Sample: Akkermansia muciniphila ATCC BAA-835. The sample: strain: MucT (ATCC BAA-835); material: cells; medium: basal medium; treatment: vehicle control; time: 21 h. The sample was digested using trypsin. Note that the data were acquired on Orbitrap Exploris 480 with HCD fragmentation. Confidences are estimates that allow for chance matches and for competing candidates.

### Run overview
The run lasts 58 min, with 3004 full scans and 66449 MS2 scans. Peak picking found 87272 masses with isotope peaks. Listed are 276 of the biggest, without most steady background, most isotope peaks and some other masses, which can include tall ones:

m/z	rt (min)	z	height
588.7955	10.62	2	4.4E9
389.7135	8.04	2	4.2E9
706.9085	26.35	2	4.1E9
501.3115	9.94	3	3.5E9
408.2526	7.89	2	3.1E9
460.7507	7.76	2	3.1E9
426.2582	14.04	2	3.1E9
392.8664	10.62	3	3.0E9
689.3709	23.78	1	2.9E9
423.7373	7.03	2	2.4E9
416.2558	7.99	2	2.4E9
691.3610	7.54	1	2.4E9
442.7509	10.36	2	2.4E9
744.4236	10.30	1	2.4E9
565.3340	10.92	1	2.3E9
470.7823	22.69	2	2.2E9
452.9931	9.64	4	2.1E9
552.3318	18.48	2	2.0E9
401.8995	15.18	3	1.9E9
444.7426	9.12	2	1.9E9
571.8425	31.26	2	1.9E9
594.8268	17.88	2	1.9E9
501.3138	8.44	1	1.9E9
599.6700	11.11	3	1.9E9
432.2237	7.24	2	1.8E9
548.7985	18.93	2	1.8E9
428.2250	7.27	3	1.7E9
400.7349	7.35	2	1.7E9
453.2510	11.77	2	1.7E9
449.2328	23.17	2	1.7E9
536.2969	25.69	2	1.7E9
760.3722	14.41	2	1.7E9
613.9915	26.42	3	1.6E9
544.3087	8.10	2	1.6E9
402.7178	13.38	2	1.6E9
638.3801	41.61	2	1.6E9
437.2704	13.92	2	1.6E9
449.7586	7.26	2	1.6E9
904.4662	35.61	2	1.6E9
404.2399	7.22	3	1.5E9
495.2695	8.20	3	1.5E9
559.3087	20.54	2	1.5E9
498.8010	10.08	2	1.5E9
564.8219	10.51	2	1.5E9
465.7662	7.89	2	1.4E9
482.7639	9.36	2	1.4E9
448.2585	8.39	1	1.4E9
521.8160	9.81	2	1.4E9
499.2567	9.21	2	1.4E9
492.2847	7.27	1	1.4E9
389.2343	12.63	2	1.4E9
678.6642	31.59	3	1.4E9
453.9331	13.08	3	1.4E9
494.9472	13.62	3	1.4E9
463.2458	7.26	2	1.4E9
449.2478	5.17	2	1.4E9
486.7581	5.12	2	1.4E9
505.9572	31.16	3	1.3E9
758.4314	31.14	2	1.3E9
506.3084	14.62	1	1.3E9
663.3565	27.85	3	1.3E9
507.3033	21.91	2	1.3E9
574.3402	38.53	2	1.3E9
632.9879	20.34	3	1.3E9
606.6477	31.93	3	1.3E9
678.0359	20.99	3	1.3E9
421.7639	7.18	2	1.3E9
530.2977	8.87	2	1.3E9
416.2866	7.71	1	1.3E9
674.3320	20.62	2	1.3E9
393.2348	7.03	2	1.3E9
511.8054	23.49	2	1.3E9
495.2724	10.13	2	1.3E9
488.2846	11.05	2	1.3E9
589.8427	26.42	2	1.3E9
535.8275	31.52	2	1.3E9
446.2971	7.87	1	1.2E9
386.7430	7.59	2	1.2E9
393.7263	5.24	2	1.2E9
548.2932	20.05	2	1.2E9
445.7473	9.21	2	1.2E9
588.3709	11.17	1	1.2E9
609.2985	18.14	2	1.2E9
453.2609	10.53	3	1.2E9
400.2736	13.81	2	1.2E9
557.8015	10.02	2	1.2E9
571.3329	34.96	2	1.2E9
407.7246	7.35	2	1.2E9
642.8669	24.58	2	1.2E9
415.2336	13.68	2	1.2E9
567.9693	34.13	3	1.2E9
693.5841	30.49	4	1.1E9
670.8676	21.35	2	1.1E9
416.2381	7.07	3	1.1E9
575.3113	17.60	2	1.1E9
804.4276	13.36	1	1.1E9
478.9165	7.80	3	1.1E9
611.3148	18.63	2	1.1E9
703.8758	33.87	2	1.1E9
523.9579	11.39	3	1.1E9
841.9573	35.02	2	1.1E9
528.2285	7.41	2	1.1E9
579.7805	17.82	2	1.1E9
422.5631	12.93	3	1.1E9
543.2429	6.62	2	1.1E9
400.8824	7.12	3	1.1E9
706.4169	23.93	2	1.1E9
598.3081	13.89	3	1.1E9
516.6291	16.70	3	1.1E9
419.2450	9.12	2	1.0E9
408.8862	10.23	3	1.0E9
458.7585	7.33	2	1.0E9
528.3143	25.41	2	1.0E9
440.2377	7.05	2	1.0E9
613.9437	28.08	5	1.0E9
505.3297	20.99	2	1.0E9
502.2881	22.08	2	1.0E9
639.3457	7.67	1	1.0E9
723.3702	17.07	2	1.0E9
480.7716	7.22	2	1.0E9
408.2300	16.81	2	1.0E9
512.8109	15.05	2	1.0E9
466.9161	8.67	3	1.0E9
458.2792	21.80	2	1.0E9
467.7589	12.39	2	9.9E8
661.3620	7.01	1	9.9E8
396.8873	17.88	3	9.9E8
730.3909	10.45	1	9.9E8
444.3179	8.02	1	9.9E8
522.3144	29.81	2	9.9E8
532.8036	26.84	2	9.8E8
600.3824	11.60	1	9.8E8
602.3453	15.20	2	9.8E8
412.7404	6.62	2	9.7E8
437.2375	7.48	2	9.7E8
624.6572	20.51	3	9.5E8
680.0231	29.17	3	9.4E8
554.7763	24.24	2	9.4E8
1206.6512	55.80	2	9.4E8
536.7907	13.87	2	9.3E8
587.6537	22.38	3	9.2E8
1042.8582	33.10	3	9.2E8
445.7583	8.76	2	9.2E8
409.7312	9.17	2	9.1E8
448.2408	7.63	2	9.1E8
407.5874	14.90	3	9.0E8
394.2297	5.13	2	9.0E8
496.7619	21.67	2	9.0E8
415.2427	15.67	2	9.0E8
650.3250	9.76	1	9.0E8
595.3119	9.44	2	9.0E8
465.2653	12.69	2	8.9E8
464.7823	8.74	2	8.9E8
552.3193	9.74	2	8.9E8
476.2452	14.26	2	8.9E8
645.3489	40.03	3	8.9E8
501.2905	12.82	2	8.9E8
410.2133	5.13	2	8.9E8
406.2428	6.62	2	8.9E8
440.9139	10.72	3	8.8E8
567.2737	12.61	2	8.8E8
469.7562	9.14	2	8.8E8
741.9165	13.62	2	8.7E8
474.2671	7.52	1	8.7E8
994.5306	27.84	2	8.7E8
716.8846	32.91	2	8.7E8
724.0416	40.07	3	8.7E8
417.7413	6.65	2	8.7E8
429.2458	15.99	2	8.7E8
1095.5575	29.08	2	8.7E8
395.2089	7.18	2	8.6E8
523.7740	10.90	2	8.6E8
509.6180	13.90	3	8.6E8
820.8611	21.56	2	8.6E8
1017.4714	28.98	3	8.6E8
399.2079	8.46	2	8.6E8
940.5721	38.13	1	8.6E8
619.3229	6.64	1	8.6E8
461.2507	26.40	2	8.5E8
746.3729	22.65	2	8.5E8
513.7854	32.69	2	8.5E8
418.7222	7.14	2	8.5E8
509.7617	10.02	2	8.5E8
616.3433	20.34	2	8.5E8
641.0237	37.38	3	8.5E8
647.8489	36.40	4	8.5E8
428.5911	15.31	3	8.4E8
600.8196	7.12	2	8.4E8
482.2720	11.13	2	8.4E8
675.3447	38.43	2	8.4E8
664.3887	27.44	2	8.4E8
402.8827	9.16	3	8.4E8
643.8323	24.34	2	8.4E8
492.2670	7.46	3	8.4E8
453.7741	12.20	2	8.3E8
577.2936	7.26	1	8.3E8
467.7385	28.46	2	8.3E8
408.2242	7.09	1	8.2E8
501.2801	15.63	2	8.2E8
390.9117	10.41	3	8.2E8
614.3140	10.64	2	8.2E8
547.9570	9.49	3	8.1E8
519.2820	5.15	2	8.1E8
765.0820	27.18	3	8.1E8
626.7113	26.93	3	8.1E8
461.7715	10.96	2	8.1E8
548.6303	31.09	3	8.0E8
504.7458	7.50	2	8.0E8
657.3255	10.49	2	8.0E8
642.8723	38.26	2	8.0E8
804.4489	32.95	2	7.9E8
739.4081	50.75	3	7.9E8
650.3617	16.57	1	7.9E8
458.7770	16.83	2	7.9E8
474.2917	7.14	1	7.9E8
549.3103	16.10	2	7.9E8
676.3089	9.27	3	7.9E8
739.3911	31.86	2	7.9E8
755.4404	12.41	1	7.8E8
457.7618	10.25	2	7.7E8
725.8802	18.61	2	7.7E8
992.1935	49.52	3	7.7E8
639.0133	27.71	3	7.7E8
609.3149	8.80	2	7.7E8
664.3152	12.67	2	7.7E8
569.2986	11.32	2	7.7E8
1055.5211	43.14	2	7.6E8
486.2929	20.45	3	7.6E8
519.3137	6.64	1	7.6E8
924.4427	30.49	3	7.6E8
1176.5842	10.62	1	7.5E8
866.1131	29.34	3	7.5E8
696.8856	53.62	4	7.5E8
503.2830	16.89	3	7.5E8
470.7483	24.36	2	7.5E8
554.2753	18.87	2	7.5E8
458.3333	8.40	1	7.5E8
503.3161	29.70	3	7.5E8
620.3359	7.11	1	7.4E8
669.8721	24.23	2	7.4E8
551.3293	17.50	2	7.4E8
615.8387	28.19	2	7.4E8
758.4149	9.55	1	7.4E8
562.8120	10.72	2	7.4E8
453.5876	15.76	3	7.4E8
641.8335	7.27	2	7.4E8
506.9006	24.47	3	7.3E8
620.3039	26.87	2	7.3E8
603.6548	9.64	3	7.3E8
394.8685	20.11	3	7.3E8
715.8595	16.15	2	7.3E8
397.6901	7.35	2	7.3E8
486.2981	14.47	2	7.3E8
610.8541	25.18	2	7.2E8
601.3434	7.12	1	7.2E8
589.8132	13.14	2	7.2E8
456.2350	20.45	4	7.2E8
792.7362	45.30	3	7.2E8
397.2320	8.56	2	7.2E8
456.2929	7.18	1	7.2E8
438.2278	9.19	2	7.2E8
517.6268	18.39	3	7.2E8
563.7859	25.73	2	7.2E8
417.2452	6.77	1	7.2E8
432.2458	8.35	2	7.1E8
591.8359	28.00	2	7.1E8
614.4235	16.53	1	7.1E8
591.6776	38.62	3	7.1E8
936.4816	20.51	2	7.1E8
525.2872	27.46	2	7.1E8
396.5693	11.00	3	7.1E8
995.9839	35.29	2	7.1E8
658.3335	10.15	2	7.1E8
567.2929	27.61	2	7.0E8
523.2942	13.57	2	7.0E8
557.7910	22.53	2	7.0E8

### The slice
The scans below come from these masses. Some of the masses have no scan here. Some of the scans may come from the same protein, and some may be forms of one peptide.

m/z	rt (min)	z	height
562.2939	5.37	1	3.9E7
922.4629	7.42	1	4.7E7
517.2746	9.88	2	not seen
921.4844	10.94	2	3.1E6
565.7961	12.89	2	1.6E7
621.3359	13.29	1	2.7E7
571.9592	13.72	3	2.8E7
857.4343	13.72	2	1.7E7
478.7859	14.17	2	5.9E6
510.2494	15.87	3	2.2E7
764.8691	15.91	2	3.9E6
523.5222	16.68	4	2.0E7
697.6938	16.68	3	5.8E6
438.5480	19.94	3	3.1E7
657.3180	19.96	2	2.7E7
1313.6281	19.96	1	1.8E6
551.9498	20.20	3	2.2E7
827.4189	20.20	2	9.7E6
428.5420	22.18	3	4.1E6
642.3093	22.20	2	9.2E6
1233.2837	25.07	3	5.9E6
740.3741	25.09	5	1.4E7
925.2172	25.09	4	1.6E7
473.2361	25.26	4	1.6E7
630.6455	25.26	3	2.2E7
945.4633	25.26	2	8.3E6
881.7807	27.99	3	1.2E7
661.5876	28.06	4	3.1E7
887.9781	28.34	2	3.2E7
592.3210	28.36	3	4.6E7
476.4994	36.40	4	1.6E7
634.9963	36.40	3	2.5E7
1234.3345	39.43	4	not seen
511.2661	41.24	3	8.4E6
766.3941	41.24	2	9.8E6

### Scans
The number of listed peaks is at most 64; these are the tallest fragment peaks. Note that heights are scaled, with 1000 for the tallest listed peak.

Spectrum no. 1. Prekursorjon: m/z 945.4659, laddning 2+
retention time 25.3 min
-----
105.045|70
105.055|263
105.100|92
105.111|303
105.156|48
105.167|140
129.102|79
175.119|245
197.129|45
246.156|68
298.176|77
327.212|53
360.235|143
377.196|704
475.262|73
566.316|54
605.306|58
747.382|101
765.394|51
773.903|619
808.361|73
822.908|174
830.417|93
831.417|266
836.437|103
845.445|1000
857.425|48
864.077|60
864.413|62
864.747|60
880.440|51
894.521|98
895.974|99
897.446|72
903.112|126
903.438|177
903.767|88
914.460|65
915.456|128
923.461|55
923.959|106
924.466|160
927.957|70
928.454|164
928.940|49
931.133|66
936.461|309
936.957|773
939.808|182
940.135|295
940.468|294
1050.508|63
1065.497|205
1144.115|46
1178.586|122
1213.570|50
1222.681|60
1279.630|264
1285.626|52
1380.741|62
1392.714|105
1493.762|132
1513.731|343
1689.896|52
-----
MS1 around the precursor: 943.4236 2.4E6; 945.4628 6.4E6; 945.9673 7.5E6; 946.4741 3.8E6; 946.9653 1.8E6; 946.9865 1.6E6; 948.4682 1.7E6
Assignments: 175.119 = y1 +R, 377.196 = y3 +AM, 605.306 = y5 +LD, 566.316 = y9^2, 773.903 = y13^2, 831.417 = y14^2 +D, 1285.626 = b11, 1513.731 = b13 +LD, 765.394 = y13-NH3^2, 822.908 = y14-NH3^2, 936.461 = parent-H2O^2, 936.957 = parent-NH3^2
Matches:
1. MPDNATEKIRELDAMR | 90%

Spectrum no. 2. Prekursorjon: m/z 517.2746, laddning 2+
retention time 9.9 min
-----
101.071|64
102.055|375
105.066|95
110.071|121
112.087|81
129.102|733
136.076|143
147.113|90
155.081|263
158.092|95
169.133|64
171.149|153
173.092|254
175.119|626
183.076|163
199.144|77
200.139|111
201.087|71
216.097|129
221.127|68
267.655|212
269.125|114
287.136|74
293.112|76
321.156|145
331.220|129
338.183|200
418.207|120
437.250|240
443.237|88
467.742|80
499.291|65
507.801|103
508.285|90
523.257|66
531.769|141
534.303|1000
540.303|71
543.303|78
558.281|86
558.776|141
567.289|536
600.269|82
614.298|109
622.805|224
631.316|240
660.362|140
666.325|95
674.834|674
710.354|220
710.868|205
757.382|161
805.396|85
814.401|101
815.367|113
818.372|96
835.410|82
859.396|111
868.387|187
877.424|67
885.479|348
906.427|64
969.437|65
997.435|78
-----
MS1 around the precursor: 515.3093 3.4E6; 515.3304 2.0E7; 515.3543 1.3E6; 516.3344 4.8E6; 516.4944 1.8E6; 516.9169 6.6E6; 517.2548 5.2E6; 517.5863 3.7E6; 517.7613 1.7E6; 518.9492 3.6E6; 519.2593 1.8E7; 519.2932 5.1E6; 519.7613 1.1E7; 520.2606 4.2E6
Assignments: 175.119 = y1 +R, 331.220 = y2 +R, 543.303 = y4 +PD, 835.410 = y6 +YE, 418.207 = y6^2, 467.742 = y7^2 +V, 199.144 = b2 +VV, 158.092 = y1-NH3, 818.372 = y6-NH3, 171.149 = a2, 102.055 = imm. E, 112.087 = imm. R-NH3, 136.076 = imm. Y
Matches:
1. VVYEPDRR | 98%

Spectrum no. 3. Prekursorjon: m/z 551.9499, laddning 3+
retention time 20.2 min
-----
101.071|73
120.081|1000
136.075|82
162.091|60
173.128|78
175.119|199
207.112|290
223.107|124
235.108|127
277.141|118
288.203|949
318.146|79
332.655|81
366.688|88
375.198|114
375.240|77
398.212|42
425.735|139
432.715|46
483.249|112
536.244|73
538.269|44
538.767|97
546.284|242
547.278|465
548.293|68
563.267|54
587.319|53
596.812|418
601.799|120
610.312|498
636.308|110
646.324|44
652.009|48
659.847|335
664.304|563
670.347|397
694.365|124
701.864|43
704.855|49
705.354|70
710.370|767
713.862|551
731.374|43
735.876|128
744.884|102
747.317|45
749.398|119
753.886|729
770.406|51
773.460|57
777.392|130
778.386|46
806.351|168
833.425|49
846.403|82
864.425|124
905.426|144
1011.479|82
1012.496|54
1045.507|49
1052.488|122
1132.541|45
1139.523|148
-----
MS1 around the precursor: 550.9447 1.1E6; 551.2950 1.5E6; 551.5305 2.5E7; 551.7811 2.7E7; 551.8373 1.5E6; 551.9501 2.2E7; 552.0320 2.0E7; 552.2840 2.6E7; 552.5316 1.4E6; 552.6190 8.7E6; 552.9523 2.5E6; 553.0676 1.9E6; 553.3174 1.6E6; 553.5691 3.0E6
Assignments: 175.119 = y1 +R, 587.319 = y5, 731.374 = y7 +GS, 546.284 = y10^2 +GFR, 610.312 = y11^2 +Q, 659.847 = y12^2 +V, 710.370 = y13^2 +T, 753.886 = y14^2 +S, 235.108 = b2 +FS, 601.799 = y11-NH3^2, 701.864 = y13-NH3^2, 744.884 = y14-H2O^2, 318.146 = b3-H2O, 207.112 = a2, 398.212 = internal RGSP, 101.071 = imm. Q, 120.081 = imm. F
Matches:
1. FSTVQGFRGSPDTVR | 99%
Probably co-isolated: SYREQISFVQDRPGHDLR, 4+, precursor 551.53. Ions: 288.203 = y2, 536.244 = b4, 664.304 = b5, 694.365 = y6, 777.392 = b6, 864.425 = b7

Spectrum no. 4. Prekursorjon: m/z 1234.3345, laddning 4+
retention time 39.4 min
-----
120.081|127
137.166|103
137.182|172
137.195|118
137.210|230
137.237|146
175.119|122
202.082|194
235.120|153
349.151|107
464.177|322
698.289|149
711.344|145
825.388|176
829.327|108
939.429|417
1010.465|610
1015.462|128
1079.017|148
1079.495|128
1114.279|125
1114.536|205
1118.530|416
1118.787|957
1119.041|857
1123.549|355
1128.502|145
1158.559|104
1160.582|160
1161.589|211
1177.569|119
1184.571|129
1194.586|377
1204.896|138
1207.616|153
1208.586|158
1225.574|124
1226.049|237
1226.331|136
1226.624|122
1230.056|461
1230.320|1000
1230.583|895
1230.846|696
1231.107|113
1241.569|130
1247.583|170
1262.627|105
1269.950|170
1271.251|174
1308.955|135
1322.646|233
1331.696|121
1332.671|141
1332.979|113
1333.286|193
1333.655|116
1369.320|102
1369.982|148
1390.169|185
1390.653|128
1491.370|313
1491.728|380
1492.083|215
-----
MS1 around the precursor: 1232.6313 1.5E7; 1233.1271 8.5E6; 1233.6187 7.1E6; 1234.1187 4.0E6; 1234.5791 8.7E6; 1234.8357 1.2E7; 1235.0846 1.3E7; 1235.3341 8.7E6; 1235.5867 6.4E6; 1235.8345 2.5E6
Assignments: no assignments
Matches: unassigned

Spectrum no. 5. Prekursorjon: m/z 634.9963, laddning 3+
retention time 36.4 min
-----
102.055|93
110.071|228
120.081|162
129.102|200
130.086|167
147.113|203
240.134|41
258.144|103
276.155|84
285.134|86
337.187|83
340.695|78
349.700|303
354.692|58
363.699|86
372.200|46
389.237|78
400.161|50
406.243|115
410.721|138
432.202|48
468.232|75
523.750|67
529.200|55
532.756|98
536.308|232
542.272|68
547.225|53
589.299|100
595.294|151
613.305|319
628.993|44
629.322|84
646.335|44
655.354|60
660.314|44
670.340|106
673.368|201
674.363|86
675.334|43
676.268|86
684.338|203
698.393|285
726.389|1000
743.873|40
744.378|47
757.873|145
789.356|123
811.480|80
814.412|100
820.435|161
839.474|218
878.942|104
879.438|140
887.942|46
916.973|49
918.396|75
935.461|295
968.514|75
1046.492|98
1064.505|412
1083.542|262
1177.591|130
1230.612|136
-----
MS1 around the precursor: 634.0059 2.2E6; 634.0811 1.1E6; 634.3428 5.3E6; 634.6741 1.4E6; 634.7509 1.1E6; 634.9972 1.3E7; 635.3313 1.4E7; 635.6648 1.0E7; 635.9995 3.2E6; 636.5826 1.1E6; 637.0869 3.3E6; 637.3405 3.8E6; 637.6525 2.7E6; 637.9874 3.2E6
Assignments: 147.113 = y1 +K, 276.155 = y2 +E, 389.237 = y3 +L, 536.308 = y4 +F, 673.368 = y5 +H, 337.187 = y5^2, 820.435 = y6 +F, 410.721 = y6^2, 935.461 = y7 +D, 468.232 = y7^2, 1064.505 = y8 +E, 532.756 = y8^2, 1177.591 = y9 +L, 589.299 = y9^2, 372.200 = b4, 613.305 = b7 +GPS, 726.389 = b8 +L, 363.699 = b8^2, 839.474 = b9 +L, 968.514 = b10 +E, 1083.542 = b11 +D, 542.272 = b11^2, 1230.612 = b12 +F, 684.338 = b13^2 +H, 757.873 = b14^2 +F, 814.412 = b15^2 +L, 878.942 = b16^2 +E, 129.102 = y1-H2O, 130.086 = y1-NH3, 258.144 = y2-H2O, 655.354 = y5-H2O, 1046.492 = y8-H2O, 523.750 = y8-H2O^2, 879.438 = y15-NH3^2, 595.294 = b7-H2O, 354.692 = b8-H2O^2, 675.334 = b13-H2O^2, 698.393 = a8, 811.480 = a9, 628.993 = parent-H2O^3, 629.322 = parent-NH3^3, 285.134 = internal FH, 400.161 = internal DFH, 432.202 = internal FHF, 529.200 = internal EDFH, 102.055 = imm. E, 110.071 = imm. H, 120.081 = imm. F
Matches:
1. AGSRGPSLLEDFHFLEK | 99%

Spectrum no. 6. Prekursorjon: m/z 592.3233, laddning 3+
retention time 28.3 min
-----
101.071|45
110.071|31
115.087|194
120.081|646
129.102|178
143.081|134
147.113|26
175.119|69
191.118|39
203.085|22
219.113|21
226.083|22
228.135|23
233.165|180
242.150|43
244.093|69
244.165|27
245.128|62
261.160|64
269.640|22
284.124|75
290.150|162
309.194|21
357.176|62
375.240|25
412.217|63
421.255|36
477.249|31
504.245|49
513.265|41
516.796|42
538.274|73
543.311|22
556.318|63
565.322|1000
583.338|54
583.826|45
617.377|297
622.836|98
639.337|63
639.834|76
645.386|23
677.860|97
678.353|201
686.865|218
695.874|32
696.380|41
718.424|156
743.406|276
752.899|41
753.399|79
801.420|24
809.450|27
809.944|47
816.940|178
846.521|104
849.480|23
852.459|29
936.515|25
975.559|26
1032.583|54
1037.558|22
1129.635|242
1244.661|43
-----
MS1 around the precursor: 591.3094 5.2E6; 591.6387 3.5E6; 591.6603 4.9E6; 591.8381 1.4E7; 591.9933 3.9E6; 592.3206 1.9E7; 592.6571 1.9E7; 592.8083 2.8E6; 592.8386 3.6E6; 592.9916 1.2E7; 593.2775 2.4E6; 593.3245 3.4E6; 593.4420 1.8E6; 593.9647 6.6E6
Assignments: 175.119 = y1 +R, 421.255 = y3 +FV, 617.377 = y5 +PV, 309.194 = y5^2, 718.424 = y6 +T, 846.521 = y7 +K, 975.559 = y8 +E, 1032.583 = y9 +G, 516.796 = y9^2, 1129.635 = y10 +P, 565.322 = y10^2, 1244.661 = y11 +D, 622.836 = y11^2, 686.865 = y12^2 +Q, 743.406 = y13^2 +L, 816.940 = y14^2 +F, 852.459 = y15^2 +A, 143.081 = b2 +AA, 290.150 = b3 +F, 677.860 = b13^2, 556.318 = y10-H2O^2, 678.353 = y12-NH3^2, 115.087 = a2, 191.118 = internal AF-CO, 219.113 = internal AF, 233.165 = internal FL-CO, 242.150 = internal LQ, 244.093 = internal QD, 261.160 = internal FL, 284.124 = internal PGE, 357.176 = internal LQD, 412.217 = internal PGEK, 504.245 = internal FLQD, 513.265 = internal PGEKT, 101.071 = imm. Q, 120.081 = imm. F
Matches:
1. AAFLQDPGEKTPVFVR | 99%

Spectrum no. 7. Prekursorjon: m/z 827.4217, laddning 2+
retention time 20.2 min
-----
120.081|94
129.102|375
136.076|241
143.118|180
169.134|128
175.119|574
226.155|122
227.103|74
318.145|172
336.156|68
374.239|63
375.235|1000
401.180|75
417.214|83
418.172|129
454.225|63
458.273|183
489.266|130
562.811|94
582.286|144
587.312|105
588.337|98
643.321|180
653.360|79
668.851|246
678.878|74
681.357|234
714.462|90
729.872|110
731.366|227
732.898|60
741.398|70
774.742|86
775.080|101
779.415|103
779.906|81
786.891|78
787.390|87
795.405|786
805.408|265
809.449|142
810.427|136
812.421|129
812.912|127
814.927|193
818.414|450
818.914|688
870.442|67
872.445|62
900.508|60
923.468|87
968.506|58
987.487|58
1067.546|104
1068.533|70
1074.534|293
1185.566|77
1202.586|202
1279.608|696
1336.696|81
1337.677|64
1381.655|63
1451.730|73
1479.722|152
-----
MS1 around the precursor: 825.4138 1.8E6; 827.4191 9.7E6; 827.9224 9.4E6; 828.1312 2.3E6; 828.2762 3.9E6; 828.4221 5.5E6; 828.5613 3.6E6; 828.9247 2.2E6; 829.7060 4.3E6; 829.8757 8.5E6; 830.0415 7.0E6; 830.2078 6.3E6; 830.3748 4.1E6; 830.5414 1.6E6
Same neutral mass as scan 3, at another charge and at about the same time. The peaks in common include that scan's y1, y5 and y7.
Assignments: 175.119 = y1 +R, 375.235 = y3 +TV, 587.312 = y5 +PD, 731.366 = y7 +GS, 336.156 = b3 +FST, 923.468 = b8, 1279.608 = b12, 1479.722 = b14 +TV, 870.442 = y8-NH3, 1074.534 = y10-NH3, 1202.586 = y11-NH3, 318.145 = b3-H2O, 417.214 = b4-H2O, 1451.730 = a14, 818.414 = parent-H2O^2, 818.914 = parent-NH3^2, 120.081 = imm. F
Matches:
1. FSTVQGFRGSPDTVR | 90%

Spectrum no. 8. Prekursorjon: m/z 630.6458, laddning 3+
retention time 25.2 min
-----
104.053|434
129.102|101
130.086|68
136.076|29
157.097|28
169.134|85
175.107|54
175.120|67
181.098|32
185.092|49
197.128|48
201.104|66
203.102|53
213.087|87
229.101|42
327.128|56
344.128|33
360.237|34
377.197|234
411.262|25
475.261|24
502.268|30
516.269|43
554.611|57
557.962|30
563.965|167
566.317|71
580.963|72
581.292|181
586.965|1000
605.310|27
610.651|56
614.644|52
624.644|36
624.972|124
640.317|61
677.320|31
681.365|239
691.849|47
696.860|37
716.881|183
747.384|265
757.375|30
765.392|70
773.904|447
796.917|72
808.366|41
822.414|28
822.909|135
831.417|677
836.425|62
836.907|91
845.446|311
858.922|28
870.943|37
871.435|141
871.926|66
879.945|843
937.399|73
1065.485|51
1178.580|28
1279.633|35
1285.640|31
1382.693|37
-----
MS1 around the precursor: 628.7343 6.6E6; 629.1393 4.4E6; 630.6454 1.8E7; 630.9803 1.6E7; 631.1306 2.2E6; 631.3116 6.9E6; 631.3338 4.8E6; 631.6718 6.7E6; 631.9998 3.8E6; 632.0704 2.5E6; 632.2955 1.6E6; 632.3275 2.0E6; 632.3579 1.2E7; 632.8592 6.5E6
The same neutral mass as scan 1, in a different charge state and at about the same time. Recurring here: scan 1's b11, y1, y3, y5, y9^2, y13^2 and y14^2.
Assignments: 175.120 = y1 +R, 377.197 = y3 +AM, 605.310 = y5 +LD, 502.268 = y8^2 +IRE, 566.317 = y9^2 +K, 681.365 = y11^2 +TE, 716.881 = y12^2 +A, 773.904 = y13^2 +N, 516.269 = y13^3, 831.417 = y14^2 +D, 554.611 = y14^3, 879.945 = y15^2 +P, 586.965 = y15^3, 229.101 = b2 +MP, 344.128 = b3 +D, 1285.640 = b11, 757.375 = b13^2 +LD, 765.392 = y13-NH3^2, 822.414 = y14-H2O^2, 822.909 = y14-NH3^2, 870.943 = y15-H2O^2, 871.435 = y15-NH3^2, 201.104 = a2, 624.644 = parent-H2O^3, 624.972 = parent-NH3^3, 185.092 = internal PD-CO, 213.087 = internal PD, 327.128 = internal PDN, 104.053 = imm. M
Matches:
1. MPDNATEKIRELDAMR | 99%
Probably co-isolated: TTPVTITLKEMSDDGKR, 3+, precursor 631.33. Ions: 203.102 = b2, 360.237 = y3, 475.261 = y4, 677.320 = y6, 808.366 = y7, 1178.580 = y10, 1279.633 = y11

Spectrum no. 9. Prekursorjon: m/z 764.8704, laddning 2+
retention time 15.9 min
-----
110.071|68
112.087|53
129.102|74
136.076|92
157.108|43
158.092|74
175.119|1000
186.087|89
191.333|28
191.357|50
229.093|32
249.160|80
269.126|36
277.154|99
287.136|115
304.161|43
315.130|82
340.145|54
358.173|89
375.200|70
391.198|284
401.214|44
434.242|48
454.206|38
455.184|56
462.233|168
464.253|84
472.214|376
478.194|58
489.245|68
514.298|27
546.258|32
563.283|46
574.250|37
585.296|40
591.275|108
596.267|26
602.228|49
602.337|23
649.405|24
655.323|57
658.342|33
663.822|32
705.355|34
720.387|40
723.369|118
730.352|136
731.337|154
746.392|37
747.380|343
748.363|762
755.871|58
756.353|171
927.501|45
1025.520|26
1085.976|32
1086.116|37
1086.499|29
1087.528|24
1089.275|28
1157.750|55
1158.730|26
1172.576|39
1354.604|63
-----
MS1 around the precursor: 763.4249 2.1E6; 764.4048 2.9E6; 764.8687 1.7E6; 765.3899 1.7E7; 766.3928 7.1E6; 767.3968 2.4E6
Assignments: 175.119 = y1 +R, 304.161 = y2 +E, 401.214 = y3 +P, 514.298 = y4 +I, 927.501 = y7 +QER, 464.253 = y7^2, 340.145 = b3 +MAH, 157.108 = y1-H2O, 158.092 = y1-NH3, 287.136 = y2-NH3, 1172.576 = y9-NH3, 655.323 = y10-NH3^2, 755.871 = parent-H2O^2, 756.353 = parent-NH3^2, 110.071 = imm. H, 112.087 = imm. R-NH3
Matches:
1. MAHFDQERIPER | 99%

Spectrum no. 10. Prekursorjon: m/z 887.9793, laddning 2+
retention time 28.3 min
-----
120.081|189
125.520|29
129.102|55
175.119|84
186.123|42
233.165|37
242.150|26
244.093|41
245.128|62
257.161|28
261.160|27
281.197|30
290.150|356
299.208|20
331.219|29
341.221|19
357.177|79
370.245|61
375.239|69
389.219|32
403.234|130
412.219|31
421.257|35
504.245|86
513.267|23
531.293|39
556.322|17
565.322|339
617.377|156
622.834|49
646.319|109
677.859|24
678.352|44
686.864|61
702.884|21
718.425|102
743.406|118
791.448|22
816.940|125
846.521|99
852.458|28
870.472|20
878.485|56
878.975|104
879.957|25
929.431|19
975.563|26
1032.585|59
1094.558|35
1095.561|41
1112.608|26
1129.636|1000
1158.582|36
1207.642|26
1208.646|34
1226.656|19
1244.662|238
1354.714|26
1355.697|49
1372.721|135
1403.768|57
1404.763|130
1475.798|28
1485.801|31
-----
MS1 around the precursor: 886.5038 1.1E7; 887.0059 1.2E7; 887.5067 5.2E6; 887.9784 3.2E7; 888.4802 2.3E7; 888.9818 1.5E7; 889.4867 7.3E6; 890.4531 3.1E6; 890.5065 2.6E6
Same neutral mass as scan 6, at another charge and at about the same time. The peaks in common include scan 6's y10, y10^2, y11, y11^2, y12^2, y13^2, y14^2 and y15^2.
Assignments: 175.119 = y1 +R, 421.257 = y3 +FV, 617.377 = y5 +PV, 718.425 = y6 +T, 846.521 = y7 +K, 975.563 = y8 +E, 1032.585 = y9 +G, 1129.636 = y10 +P, 565.322 = y10^2, 1244.662 = y11 +D, 622.834 = y11^2, 1372.721 = y12 +Q, 686.864 = y12^2, 1485.801 = y13 +L, 743.406 = y13^2, 816.940 = y14^2 +F, 852.458 = y15^2 +A, 290.150 = b3 +AAF, 403.234 = b4 +L, 531.293 = b5 +Q, 646.319 = b6 +D, 929.431 = b9 +PGE, 1158.582 = b11 +KT, 677.859 = b13^2 +PV, 257.161 = y2-NH3, 1112.608 = y10-NH3, 556.322 = y10-H2O^2, 1226.656 = y11-H2O, 1355.697 = y12-NH3, 678.352 = y12-NH3^2, 375.239 = a4, 878.975 = parent-H2O^2, 233.165 = internal FL-CO, 242.150 = internal LQ, 244.093 = internal QD, 261.160 = internal FL, 357.177 = internal LQD, 389.219 = internal FLQ, 412.219 = internal PGEK, 504.245 = internal FLQD, 513.267 = internal PGEKT, 120.081 = imm. F
Matches:
1. AAFLQDPGEKTPVFVR | 99%

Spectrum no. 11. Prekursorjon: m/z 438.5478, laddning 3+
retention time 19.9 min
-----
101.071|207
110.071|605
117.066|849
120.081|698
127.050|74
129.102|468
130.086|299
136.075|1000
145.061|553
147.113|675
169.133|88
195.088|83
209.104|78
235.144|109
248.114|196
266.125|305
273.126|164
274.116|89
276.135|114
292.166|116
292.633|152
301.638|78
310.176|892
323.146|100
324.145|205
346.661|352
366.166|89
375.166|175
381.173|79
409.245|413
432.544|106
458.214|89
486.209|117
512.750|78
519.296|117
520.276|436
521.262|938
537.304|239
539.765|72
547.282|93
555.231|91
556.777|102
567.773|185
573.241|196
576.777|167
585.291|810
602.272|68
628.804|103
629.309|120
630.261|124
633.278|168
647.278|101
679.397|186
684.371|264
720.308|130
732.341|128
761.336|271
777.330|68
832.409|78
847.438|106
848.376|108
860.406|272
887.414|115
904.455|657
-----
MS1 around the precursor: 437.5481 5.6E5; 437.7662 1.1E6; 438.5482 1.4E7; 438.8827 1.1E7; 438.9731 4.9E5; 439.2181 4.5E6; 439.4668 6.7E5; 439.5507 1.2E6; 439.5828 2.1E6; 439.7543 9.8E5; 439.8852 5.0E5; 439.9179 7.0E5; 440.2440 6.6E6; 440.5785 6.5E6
Assignments: 147.113 = y1 +K, 310.176 = y2 +Y, 409.245 = y3 +V, 537.304 = y4 +Q, 684.371 = y5 +F, 847.438 = y6 +Y, 904.455 = y7 +G, 521.262 = y8^2 +H, 556.777 = y9^2 +A, 585.291 = y10^2 +G, 628.804 = y11^2 +S, 145.061 = b2 +GS, 630.261 = b7, 777.330 = b8 +F, 129.102 = y1-H2O, 130.086 = y1-NH3, 292.166 = y2-H2O, 519.296 = y4-H2O, 520.276 = y4-NH3, 512.750 = y8-NH3^2, 576.777 = y10-NH3^2, 127.050 = b2-H2O, 117.066 = a2, 602.272 = a7, 432.544 = parent-H2O^3, 195.088 = internal HG, 209.104 = internal AH, 266.125 = internal GAH, 276.135 = internal FQ, 323.146 = internal GAHG, 101.071 = imm. Q, 110.071 = imm. H, 120.081 = imm. F, 136.075 = imm. Y, 629.309 = y11^2 iso1
Matches:
1. GSGAHGYFQVYK | 99%

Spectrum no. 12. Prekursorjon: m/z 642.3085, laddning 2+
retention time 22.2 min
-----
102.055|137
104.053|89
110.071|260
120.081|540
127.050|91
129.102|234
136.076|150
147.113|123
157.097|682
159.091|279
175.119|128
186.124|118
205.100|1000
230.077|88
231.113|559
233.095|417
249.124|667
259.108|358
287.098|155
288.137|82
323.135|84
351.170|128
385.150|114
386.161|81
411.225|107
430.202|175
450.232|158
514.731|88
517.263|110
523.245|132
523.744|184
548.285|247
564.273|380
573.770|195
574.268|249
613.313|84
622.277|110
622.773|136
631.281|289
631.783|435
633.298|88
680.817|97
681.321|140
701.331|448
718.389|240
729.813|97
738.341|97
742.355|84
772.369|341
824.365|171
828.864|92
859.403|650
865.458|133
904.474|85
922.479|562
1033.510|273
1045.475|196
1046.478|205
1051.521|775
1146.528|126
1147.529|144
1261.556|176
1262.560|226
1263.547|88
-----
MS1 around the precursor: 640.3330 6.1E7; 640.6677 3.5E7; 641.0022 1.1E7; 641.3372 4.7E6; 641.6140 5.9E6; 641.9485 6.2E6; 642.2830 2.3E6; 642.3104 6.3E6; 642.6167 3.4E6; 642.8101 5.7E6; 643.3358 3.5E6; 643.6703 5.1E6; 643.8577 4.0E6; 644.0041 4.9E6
Assignments: 147.113 = y1 +K, 411.225 = y3 +TY, 548.285 = y4 +H, 718.389 = y6 +GI, 865.458 = y7 +F, 922.479 = y8 +G, 1051.521 = y9 +E, 233.095 = b2 +TM, 129.102 = y1-H2O, 904.474 = y8-H2O, 1033.510 = y9-H2O, 517.263 = y9-H2O^2, 205.100 = a2, 633.298 = parent-H2O^2, 102.055 = imm. E, 104.053 = imm. M, 110.071 = imm. H, 120.081 = imm. F, 136.076 = imm. Y
Matches:
1. TMEGFGIHTYK | 99%

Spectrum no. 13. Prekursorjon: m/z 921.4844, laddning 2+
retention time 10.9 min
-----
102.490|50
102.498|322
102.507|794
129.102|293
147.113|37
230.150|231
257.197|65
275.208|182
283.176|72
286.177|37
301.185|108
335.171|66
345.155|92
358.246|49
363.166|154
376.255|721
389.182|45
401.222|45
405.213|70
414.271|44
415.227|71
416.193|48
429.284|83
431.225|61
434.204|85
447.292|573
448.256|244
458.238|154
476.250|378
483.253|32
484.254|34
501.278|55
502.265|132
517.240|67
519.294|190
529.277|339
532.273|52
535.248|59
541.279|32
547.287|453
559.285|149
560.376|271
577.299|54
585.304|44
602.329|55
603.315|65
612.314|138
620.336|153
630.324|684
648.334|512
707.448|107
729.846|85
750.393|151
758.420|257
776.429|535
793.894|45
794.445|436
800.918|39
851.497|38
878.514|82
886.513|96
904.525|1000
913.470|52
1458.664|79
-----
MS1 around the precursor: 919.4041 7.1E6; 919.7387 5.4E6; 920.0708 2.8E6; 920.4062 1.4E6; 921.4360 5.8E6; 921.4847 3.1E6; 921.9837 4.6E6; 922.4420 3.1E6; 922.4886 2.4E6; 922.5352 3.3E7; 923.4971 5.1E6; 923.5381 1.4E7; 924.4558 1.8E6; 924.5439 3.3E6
Assignments: 147.113 = y1 +K, 415.227 = y4 +PNG, 401.222 = y8^2, 257.197 = b2 +KK, 129.102 = y1-H2O
Matches:
1. KKKPPMEDSAAPFPNGK | 90%

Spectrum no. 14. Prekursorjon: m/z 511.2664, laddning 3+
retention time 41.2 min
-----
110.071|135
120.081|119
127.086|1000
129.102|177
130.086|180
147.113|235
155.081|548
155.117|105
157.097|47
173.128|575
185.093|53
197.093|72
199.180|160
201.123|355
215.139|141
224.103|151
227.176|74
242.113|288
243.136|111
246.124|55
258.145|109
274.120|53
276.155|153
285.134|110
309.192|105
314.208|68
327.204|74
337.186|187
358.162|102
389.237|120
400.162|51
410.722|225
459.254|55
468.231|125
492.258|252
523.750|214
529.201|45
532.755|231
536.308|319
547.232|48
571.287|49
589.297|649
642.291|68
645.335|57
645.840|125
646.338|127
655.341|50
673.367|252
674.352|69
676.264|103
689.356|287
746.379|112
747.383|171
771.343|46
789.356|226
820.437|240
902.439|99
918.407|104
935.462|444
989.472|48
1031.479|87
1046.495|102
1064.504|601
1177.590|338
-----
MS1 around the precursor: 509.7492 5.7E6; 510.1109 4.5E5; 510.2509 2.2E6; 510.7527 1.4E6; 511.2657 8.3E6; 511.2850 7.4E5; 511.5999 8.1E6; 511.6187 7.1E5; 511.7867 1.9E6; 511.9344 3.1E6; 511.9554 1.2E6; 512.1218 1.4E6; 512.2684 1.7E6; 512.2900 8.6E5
Relative to scan 5, this peptide measures about 371.19 Da lighter. Shared peaks include scan 5's y6, y6^2, y7, y7^2, y8, y8^2, y9 and y9^2. Moved by the same mass: that scan's b7 to 242.113 (b3 here).
Assignments: 147.113 = y1 +K, 276.155 = y2 +E, 389.237 = y3 +L, 536.308 = y4 +F, 673.367 = y5 +H, 337.186 = y5^2, 820.437 = y6 +F, 410.722 = y6^2, 935.462 = y7 +D, 468.231 = y7^2, 1064.504 = y8 +E, 532.755 = y8^2, 1177.590 = y9 +L, 589.297 = y9^2, 645.840 = y10^2 +L, 689.356 = y11^2 +S, 492.258 = y12^3 +P, 155.081 = b2 +GP, 242.113 = b3 +S, 129.102 = y1-H2O, 130.086 = y1-NH3, 258.145 = y2-H2O, 1046.495 = y8-H2O, 523.750 = y8-H2O^2, 224.103 = b3-H2O, 127.086 = a2, 157.097 = internal PS-CO, 173.128 = internal SL-CO, 185.093 = internal PS, 199.180 = internal LL-CO, 201.123 = internal SL, 215.139 = internal LE-CO, 227.176 = internal LL, 243.136 = internal LE, 285.134 = internal FH, 314.208 = internal SLL, 358.162 = internal LED, 400.162 = internal DFH, 529.201 = internal EDFH, 547.232 = internal DFHF, 110.071 = imm. H, 120.081 = imm. F, 646.338 = y10^2 iso1
Matches:
1. GPSLLEDFHFLEK | 99%

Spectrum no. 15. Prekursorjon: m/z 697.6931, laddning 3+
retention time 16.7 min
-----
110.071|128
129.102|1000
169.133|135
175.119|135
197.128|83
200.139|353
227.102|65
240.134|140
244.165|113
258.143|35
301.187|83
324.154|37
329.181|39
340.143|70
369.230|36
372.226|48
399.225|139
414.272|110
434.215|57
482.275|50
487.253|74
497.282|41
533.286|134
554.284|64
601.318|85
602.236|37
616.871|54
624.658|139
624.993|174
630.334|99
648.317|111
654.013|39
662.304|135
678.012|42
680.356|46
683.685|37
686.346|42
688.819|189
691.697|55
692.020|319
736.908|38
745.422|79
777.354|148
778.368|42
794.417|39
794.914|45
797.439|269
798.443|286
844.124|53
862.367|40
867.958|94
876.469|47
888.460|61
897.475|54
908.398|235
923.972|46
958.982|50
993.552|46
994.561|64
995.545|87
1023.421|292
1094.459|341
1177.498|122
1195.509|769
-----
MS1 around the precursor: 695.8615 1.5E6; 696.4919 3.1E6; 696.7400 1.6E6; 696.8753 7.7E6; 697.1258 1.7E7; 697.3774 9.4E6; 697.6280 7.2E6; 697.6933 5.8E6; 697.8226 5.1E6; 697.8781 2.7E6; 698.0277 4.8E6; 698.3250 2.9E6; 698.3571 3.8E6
Against scan 9, the neutral mass is about 562.33 Da heavier. The peaks in common include that scan's b3 and y1. Shifted by that mass, divided by the ion's charge: that scan's y7^2 to 745.422 (y12^2 here).
Assignments: 175.119 = y1 +R, 369.230 = y6^2, 616.871 = y10^2, 745.422 = y12^2 +QE, 876.469 = y14^2 +FD, 630.334 = y15^3 +H, 654.013 = y16^3 +A, 340.143 = b3 +MAH, 602.236 = b5 +FD, 958.982 = b16^2, 736.908 = y12-NH3^2, 794.417 = y13-NH3^2, 867.958 = y14-NH3^2, 691.697 = parent-H2O^3, 692.020 = parent-NH3^3, 110.071 = imm. H, 794.914 = y13-NH3^2 iso1
Matches:
1. MAHFDQERIPERVVHAR | 90%
Probably co-isolated: AKTADMEDVMQR, 2+, precursor 697.82. Ions: 200.139 = b2, 301.187 = b3, 372.226 = b4, 434.215 = y3, 487.253 = b5, 533.286 = y4, 648.317 = y5, 777.354 = y6, 862.367 = b8, 908.398 = y7, 1023.421 = y8, 1094.459 = y9, 1195.509 = y10

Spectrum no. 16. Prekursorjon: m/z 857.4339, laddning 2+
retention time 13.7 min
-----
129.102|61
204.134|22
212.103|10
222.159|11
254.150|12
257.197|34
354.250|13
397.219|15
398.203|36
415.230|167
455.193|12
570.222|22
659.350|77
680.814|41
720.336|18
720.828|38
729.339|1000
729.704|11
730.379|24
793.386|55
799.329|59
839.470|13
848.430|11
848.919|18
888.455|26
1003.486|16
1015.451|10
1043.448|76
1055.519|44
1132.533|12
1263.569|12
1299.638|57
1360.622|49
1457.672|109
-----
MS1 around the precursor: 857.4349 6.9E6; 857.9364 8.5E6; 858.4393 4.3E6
Assignments: 204.134 = y2 +GK, 415.230 = y4 +PN, 659.350 = y6 +PF, 888.455 = y9 +SAA, 1003.486 = y10 +D, 1132.533 = y11 +E, 1263.569 = y12 +M, 1360.622 = y13 +P, 680.814 = y13^2, 1457.672 = y14 +P, 729.339 = y14^2, 793.386 = y15^2 +K, 257.197 = b2 +KK, 354.250 = b3 +P, 1055.519 = b10, 1299.638 = b12 +PF, 129.102 = y1-H2O, 397.219 = y4-H2O, 398.203 = y4-NH3, 720.336 = y14-H2O^2, 720.828 = y14-NH3^2, 848.430 = parent-H2O^2, 848.919 = parent-NH3^2, 212.103 = internal PN, 455.193 = internal PPME, 570.222 = internal PPMED
Matches:
1. KKPPMEDSAAPFPNGK | 99%

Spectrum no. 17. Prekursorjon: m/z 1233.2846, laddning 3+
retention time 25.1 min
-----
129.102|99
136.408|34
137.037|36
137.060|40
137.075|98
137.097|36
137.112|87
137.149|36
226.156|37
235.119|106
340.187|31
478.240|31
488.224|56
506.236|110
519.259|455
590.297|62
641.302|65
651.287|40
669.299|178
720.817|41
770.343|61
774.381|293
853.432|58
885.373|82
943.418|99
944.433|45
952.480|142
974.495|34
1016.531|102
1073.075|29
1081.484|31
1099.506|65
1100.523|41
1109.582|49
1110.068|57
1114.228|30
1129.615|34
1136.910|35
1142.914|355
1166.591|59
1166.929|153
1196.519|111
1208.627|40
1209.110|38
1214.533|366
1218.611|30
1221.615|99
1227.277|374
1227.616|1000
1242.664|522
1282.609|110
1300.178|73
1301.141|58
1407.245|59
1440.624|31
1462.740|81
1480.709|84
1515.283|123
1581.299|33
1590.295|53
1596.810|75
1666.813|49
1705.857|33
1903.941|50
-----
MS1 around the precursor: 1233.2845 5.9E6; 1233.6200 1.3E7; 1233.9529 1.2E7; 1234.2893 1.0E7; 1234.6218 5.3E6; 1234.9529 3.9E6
Assignments: 519.259 = y5, 590.297 = y6 +A, 774.381 = y8 +PS, 1282.609 = y13, 1480.709 = y15 +PT, 1705.857 = y17 +PK, 853.432 = y17^2, 952.480 = y19^2 +PT, 1016.531 = y20^2 +K, 1073.075 = y21^2 +I, 1129.615 = y22^2 +L, 1242.664 = y24^2 +PE, 1300.178 = y25^2 +D, 1407.245 = y27^2 +TI, 1515.283 = y29^2 +TD, 1596.810 = y30^2 +Y, 1142.914 = y32^3 +PH, 1166.591 = y33^3 +A, 506.236 = b5, 669.299 = b6 +Y, 770.343 = b7 +T, 885.373 = b8 +D, 1099.506 = b10 +TI, 1214.533 = b11 +D, 1440.624 = b13 +PE, 720.817 = b13^2, 1109.582 = b20^2, 1208.627 = b22^2 +PT, 1462.740 = b27^2, 1590.295 = b30^2 +PSA, 129.102 = y1-H2O, 488.224 = b5-H2O, 651.287 = b6-H2O, 1196.519 = b11-H2O, 1581.299 = b30-H2O^2, 478.240 = a5, 641.302 = a6, 1227.277 = parent-H2O^3, 1227.616 = parent-NH3^3, 226.156 = internal KP, 235.119 = internal PH, 340.187 = internal PEL, 1166.929 = y33^3 iso1
Matches:
1. EAAPHYTDTIDPELIKPTPKPTPPNAEPSAPGSMK | 90%

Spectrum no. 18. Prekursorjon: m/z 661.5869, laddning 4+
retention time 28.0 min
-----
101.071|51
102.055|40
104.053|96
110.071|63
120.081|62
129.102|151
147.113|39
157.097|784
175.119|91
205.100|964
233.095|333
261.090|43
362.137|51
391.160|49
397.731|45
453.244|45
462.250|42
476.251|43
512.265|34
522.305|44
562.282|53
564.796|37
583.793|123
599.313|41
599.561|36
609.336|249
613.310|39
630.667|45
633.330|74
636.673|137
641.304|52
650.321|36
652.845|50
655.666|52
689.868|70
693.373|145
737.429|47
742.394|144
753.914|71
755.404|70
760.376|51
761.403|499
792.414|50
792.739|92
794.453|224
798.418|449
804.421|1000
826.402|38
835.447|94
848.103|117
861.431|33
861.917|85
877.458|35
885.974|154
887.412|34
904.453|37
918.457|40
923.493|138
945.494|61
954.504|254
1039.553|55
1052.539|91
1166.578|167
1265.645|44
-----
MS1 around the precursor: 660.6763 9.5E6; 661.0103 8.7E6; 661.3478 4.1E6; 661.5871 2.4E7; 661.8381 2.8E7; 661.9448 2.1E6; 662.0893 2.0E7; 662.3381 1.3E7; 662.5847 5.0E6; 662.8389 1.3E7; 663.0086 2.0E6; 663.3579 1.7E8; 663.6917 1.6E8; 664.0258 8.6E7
Assignments: 175.119 = y1 +R, 522.305 = y4 +TFV, 609.336 = y5 +S, 737.429 = y6 +K, 794.453 = y7 +G, 397.731 = y7^2, 923.493 = y8 +E, 462.250 = y8^2, 1052.539 = y9 +E, 1166.578 = y10 +N, 583.793 = y10^2, 1265.645 = y11 +V, 633.330 = y11^2, 689.868 = y12^2 +L, 753.914 = y13^2 +K, 835.447 = y14^2 +Y, 885.974 = y15^2 +T, 954.504 = y16^2 +H, 636.673 = y16^3, 1039.553 = y18^2 +GI, 693.373 = y18^3, 742.394 = y19^3 +F, 761.403 = y20^3 +G, 804.421 = y21^3 +E, 848.103 = y22^3 +M, 233.095 = b2 +TM, 362.137 = b3 +E, 453.244 = y8-H2O^2, 877.458 = y15-NH3^2, 945.494 = y16-H2O^2, 205.100 = a2, 261.090 = internal ME, 391.160 = internal EGFG, 102.055 = imm. E, 104.053 = imm. M, 110.071 = imm. H, 120.081 = imm. F
Matches:
1. TMEGFGIHTYKLVNEEGKSTFVR | 99%

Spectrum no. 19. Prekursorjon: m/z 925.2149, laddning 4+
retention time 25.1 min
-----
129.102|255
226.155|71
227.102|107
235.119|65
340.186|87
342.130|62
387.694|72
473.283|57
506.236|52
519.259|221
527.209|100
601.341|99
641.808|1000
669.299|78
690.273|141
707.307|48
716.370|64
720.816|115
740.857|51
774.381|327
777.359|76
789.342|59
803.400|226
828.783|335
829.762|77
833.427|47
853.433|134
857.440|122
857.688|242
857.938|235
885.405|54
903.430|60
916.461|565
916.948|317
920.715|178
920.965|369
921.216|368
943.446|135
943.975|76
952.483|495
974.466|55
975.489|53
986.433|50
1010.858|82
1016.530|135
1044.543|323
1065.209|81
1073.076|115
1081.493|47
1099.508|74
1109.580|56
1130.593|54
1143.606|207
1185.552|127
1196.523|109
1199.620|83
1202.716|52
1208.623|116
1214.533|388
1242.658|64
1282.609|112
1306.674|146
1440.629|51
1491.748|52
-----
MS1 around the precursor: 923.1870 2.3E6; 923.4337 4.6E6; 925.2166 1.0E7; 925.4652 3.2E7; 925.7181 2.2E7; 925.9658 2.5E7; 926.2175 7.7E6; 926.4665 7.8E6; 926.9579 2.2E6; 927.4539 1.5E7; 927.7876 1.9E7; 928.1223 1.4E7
The same neutral mass as scan 17, in a different charge state and at about the same time. The peaks in common include scan 17's y5, y8, y13, y17^2, y19^2, y20^2, y21^2 and y24^2.
Assignments: 519.259 = y5, 774.381 = y8 +PSA, 387.694 = y8^2, 903.430 = y9 +E, 974.466 = y10 +A, 1185.552 = y12 +PN, 1282.609 = y13 +P, 641.808 = y13^2, 740.857 = y15^2 +PT, 853.433 = y17^2 +PK, 952.483 = y19^2 +PT, 1016.530 = y20^2 +K, 1073.076 = y21^2 +I, 1242.658 = y24^2 +PEL, 828.783 = y24^3, 857.440 = y32^4, 506.236 = b5, 669.299 = b6 +Y, 1099.508 = b10, 1214.533 = b11 +D, 1440.629 = b13 +PE, 720.816 = b13^2, 777.359 = b14^2 +L, 1109.580 = b20^2, 1208.623 = b22^2 +PT, 975.489 = b27^3, 129.102 = y1-H2O, 943.975 = y19-NH3^2, 1081.493 = b10-H2O, 1196.523 = b11-H2O, 1199.620 = b22-H2O^2, 920.715 = parent-H2O^4, 920.965 = parent-NH3^4, 226.155 = internal KP, 227.102 = internal PE, 235.119 = internal PH, 340.186 = internal PEL, 342.130 = internal DPE, 857.688 = y32^4 iso1, 857.938 = y32^4 iso2, 921.216 = parent-NH3^4 iso1
Matches:
1. EAAPHYTDTIDPELIKPTPKPTPPNAEPSAPGSMK | 99%

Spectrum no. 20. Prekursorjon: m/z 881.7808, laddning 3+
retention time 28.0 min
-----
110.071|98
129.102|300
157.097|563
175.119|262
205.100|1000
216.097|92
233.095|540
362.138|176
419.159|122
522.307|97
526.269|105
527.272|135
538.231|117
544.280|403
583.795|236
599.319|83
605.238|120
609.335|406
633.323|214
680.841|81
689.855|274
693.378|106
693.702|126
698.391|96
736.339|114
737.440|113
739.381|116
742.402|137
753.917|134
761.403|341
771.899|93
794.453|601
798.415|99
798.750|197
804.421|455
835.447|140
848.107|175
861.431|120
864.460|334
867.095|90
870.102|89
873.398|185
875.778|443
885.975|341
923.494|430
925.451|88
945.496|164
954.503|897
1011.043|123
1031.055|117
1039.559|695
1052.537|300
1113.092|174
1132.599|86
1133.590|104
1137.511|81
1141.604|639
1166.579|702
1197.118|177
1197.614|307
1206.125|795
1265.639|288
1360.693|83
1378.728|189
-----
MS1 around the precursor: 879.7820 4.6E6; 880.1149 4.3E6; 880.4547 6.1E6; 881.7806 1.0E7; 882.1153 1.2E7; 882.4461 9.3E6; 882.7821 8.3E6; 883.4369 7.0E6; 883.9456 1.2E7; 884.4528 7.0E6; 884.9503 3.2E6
The same neutral mass as scan 18, at another charge and at about the same time. The peaks in common include that scan's y11^2, y13^2, y14^2, y15^2, y16^2, y18^2, y20^3 and y21^3.
Assignments: 175.119 = y1 +R, 522.307 = y4 +TFV, 609.335 = y5 +S, 737.440 = y6 +K, 794.453 = y7 +G, 923.494 = y8 +E, 1052.537 = y9 +E, 1166.579 = y10 +N, 583.795 = y10^2, 1265.639 = y11 +V, 633.323 = y11^2, 1378.728 = y12 +L, 753.917 = y13^2 +K, 835.447 = y14^2 +Y, 885.975 = y15^2 +T, 954.503 = y16^2 +H, 1011.043 = y17^2 +I, 1039.559 = y18^2 +G, 1113.092 = y19^2 +F, 1141.604 = y20^2 +G, 761.403 = y20^3, 1206.125 = y21^2 +E, 804.421 = y21^3, 233.095 = b2 +TM, 362.138 = b3 +E, 419.159 = b4 +G, 736.339 = b7 +FGI, 873.398 = b8 +H, 1137.511 = b10 +TY, 689.855 = b12^2 +KL, 739.381 = b13^2 +V, 925.451 = b16^2 +NEE, 945.496 = y16-H2O^2, 1031.055 = y18-NH3^2, 1132.599 = y20-H2O^2, 1197.118 = y21-H2O^2, 1197.614 = y21-NH3^2, 605.238 = b6-H2O, 680.841 = b12-H2O^2, 205.100 = a2, 875.778 = parent-H2O^3, 110.071 = imm. H
Matches:
1. TMEGFGIHTYKLVNEEGKSTFVR | 99%

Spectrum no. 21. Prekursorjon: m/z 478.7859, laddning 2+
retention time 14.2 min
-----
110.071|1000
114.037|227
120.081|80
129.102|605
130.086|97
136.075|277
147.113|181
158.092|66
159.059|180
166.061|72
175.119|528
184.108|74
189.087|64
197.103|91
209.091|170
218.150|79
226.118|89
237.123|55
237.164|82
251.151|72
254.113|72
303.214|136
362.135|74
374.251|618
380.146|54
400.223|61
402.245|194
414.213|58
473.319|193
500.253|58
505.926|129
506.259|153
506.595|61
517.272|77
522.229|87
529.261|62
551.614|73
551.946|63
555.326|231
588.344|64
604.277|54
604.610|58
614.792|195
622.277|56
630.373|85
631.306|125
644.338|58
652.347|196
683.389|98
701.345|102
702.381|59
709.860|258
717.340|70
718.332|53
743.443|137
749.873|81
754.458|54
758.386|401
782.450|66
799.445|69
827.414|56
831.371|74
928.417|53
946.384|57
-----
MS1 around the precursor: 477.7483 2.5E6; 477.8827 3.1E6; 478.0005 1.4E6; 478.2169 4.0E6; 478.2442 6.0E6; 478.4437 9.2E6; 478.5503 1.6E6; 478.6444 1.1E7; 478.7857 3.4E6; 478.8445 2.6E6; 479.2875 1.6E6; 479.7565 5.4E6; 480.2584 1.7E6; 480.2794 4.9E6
Assignments: 175.119 = y1 +R, 402.245 = y3 +QV, 517.272 = y4 +D, 743.443 = y6 +LL, 555.326 = b5, 683.389 = b6 +Q, 782.450 = b7 +V, 158.092 = y1-NH3, 500.253 = y4-NH3, 197.103 = b2-NH3, 754.458 = a7
Matches:
1. GRLLDQVR | 99%
Probably co-isolated: NKDTYIHPDNSRFPNDVAKR, 5+, precursor 478.24. Ions: 303.214 = y2, 374.251 = y3, 473.319 = y4, 588.344 = y5, 799.445 = y7

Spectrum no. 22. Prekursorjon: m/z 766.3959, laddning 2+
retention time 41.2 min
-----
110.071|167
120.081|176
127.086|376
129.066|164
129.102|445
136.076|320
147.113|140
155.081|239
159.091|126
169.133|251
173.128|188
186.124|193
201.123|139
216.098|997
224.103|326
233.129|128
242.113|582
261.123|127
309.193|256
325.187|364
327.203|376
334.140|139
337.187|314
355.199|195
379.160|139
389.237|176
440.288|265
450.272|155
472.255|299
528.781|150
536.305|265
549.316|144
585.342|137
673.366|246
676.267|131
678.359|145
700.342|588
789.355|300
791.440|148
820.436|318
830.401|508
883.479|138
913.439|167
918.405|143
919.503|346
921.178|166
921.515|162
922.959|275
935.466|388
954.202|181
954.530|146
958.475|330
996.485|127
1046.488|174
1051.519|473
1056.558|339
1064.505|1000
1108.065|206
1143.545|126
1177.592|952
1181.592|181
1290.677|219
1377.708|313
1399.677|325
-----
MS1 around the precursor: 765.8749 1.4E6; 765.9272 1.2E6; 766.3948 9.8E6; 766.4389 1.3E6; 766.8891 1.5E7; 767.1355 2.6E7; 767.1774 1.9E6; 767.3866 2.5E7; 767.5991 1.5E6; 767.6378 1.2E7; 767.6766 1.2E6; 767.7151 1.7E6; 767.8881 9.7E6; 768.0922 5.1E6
Same neutral mass as scan 14, in a different charge state and at about the same time. Recurring here: scan 14's y1, y3, y4, y5, y6, y7, y8 and y9.
Assignments: 147.113 = y1 +K, 389.237 = y3 +LE, 536.305 = y4 +F, 673.366 = y5 +H, 820.436 = y6 +F, 935.466 = y7 +D, 1064.505 = y8 +E, 1177.592 = y9 +L, 1290.677 = y10 +L, 1377.708 = y11 +S, 155.081 = b2 +GP, 242.113 = b3 +S, 355.199 = b4 +L, 996.485 = b9, 1143.545 = b10 +F, 129.102 = y1-H2O, 1046.488 = y8-H2O, 224.103 = b3-H2O, 337.187 = b4-H2O, 450.272 = b5-H2O, 127.086 = a2, 327.203 = a4, 110.071 = imm. H, 120.081 = imm. F
Matches:
1. GPSLLEDFHFLEK | 99%
Probably co-isolated: TNYPVQFIWAGKPYPMDHGAIEIFNR, 4+, precursor 766.89. Ions: 216.098 = b2, 379.160 = b3, 549.316 = y4, 678.359 = y5, 791.440 = y6, 919.503 = y8, 1056.558 = y9, 1399.677 = y12

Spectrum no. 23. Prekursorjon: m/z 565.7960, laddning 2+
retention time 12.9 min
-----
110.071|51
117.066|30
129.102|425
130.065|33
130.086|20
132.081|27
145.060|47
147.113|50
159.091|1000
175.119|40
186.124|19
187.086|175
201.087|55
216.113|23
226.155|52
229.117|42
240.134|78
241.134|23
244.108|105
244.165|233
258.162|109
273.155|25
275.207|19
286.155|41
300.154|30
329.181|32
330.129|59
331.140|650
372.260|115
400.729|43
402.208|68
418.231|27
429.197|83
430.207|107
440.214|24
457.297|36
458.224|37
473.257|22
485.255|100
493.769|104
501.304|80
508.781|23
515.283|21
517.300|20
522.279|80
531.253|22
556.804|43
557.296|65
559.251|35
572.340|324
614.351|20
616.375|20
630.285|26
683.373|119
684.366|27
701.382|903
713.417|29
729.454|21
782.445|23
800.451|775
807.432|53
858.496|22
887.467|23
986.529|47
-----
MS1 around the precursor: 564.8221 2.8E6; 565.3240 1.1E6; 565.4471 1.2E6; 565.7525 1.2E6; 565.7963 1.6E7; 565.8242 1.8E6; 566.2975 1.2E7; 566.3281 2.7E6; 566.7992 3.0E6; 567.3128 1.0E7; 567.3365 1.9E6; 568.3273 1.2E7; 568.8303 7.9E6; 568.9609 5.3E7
Assignments: 147.113 = y1 +K, 244.165 = y2 +P, 372.260 = y3 +K, 501.304 = y4 +E, 572.340 = y5 +A, 701.382 = y6 +E, 800.451 = y7 +V, 400.729 = y7^2, 986.529 = y8 +W, 493.769 = y8^2, 522.279 = y9^2 +G, 145.060 = b2 +SG, 331.140 = b3 +W, 430.207 = b4 +V, 559.251 = b5 +E, 630.285 = b6 +A, 129.102 = y1-H2O, 130.086 = y1-NH3, 226.155 = y2-H2O, 683.373 = y6-H2O, 782.445 = y7-H2O, 485.255 = y8-NH3^2, 117.066 = a2, 531.253 = a5, 201.087 = internal EA, 216.113 = internal GW-CO, 229.117 = internal VE, 244.108 = internal GW, 258.162 = internal WV-CO, 286.155 = internal WV, 300.154 = internal VEA, 329.181 = internal AEK, 330.129 = internal EAE, 429.197 = internal VEAE, 458.224 = internal EAEK, 159.091 = imm. W
Matches:
1. SGWVEAEKPK | 99%

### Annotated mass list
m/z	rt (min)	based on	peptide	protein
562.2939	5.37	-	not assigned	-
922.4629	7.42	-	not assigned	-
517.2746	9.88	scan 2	VVYEPDRR	Uncharacterized protein (B2UQS3)
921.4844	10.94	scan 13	KKKPPMEDSAAPFPNGK	Catalase (B2UPA8)
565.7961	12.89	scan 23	SGWVEAEKPK	Uncharacterized protein (B2UQS3)
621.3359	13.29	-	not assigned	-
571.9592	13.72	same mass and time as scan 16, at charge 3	KKPPMEDSAAPFPNGK	Catalase (B2UPA8)
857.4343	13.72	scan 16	KKPPMEDSAAPFPNGK	Catalase (B2UPA8)
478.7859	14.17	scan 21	GRLLDQVR	Uncharacterized protein (B2UQS3)
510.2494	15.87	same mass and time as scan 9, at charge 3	MAHFDQERIPER	Catalase (B2UPA8)
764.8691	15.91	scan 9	MAHFDQERIPER	Catalase (B2UPA8)
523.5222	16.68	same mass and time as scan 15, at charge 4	MAHFDQERIPERVVHAR	Catalase (B2UPA8)
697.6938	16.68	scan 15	MAHFDQERIPERVVHAR	Catalase (B2UPA8)
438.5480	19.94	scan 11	GSGAHGYFQVYK	Catalase (B2UPA8)
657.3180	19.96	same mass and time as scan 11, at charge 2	GSGAHGYFQVYK	Catalase (B2UPA8)
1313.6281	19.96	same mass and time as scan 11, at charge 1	GSGAHGYFQVYK	Catalase (B2UPA8)
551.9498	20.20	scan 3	FSTVQGFRGSPDTVR	Catalase (B2UPA8)
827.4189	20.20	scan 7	FSTVQGFRGSPDTVR	Catalase (B2UPA8)
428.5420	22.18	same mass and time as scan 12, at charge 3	TMEGFGIHTYK	Catalase (B2UPA8)
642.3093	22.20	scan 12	TMEGFGIHTYK	Catalase (B2UPA8)
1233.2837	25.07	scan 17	EAAPHYTDTIDPELIKPTPKPTPPNAEPSAPGSMK	Catalase (B2UPA8)
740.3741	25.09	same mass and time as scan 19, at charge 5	EAAPHYTDTIDPELIKPTPKPTPPNAEPSAPGSMK	Catalase (B2UPA8)
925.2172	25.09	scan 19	EAAPHYTDTIDPELIKPTPKPTPPNAEPSAPGSMK	Catalase (B2UPA8)
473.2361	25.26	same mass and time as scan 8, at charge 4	MPDNATEKIRELDAMR	Catalase (B2UPA8)
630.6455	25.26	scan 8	MPDNATEKIRELDAMR	Catalase (B2UPA8)
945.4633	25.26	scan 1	MPDNATEKIRELDAMR	Catalase (B2UPA8)
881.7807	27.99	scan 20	TMEGFGIHTYKLVNEEGKSTFVR	Catalase (B2UPA8)
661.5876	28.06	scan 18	TMEGFGIHTYKLVNEEGKSTFVR	Catalase (B2UPA8)
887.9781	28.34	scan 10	AAFLQDPGEKTPVFVR	Catalase (B2UPA8)
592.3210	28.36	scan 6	AAFLQDPGEKTPVFVR	Catalase (B2UPA8)
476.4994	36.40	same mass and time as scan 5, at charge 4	AGSRGPSLLEDFHFLEK	Catalase (B2UPA8)
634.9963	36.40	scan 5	AGSRGPSLLEDFHFLEK	Catalase (B2UPA8)
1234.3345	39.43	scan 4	not assigned	-
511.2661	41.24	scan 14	GPSLLEDFHFLEK	Catalase (B2UPA8)
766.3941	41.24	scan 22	GPSLLEDFHFLEK	Catalase (B2UPA8)

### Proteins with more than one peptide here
- Scans 1, 3, 5, 6, 7, 8, 9, 10, 11, 12, 13, 14, 15, 16, 17, 18, 19, 20 and 22: 13 peptides of Catalase (Amuc_2070, B2UPA8). These scans cover residues 3-70, 95-140, 148-178 and 266-288 of its 751 residues.
- Scans 2, 21 and 23: 3 peptides of Uncharacterized protein (Amuc_0976, B2UQS3). These scans cover residues 30-37, 65-74 and 136-143 of its 189 residues.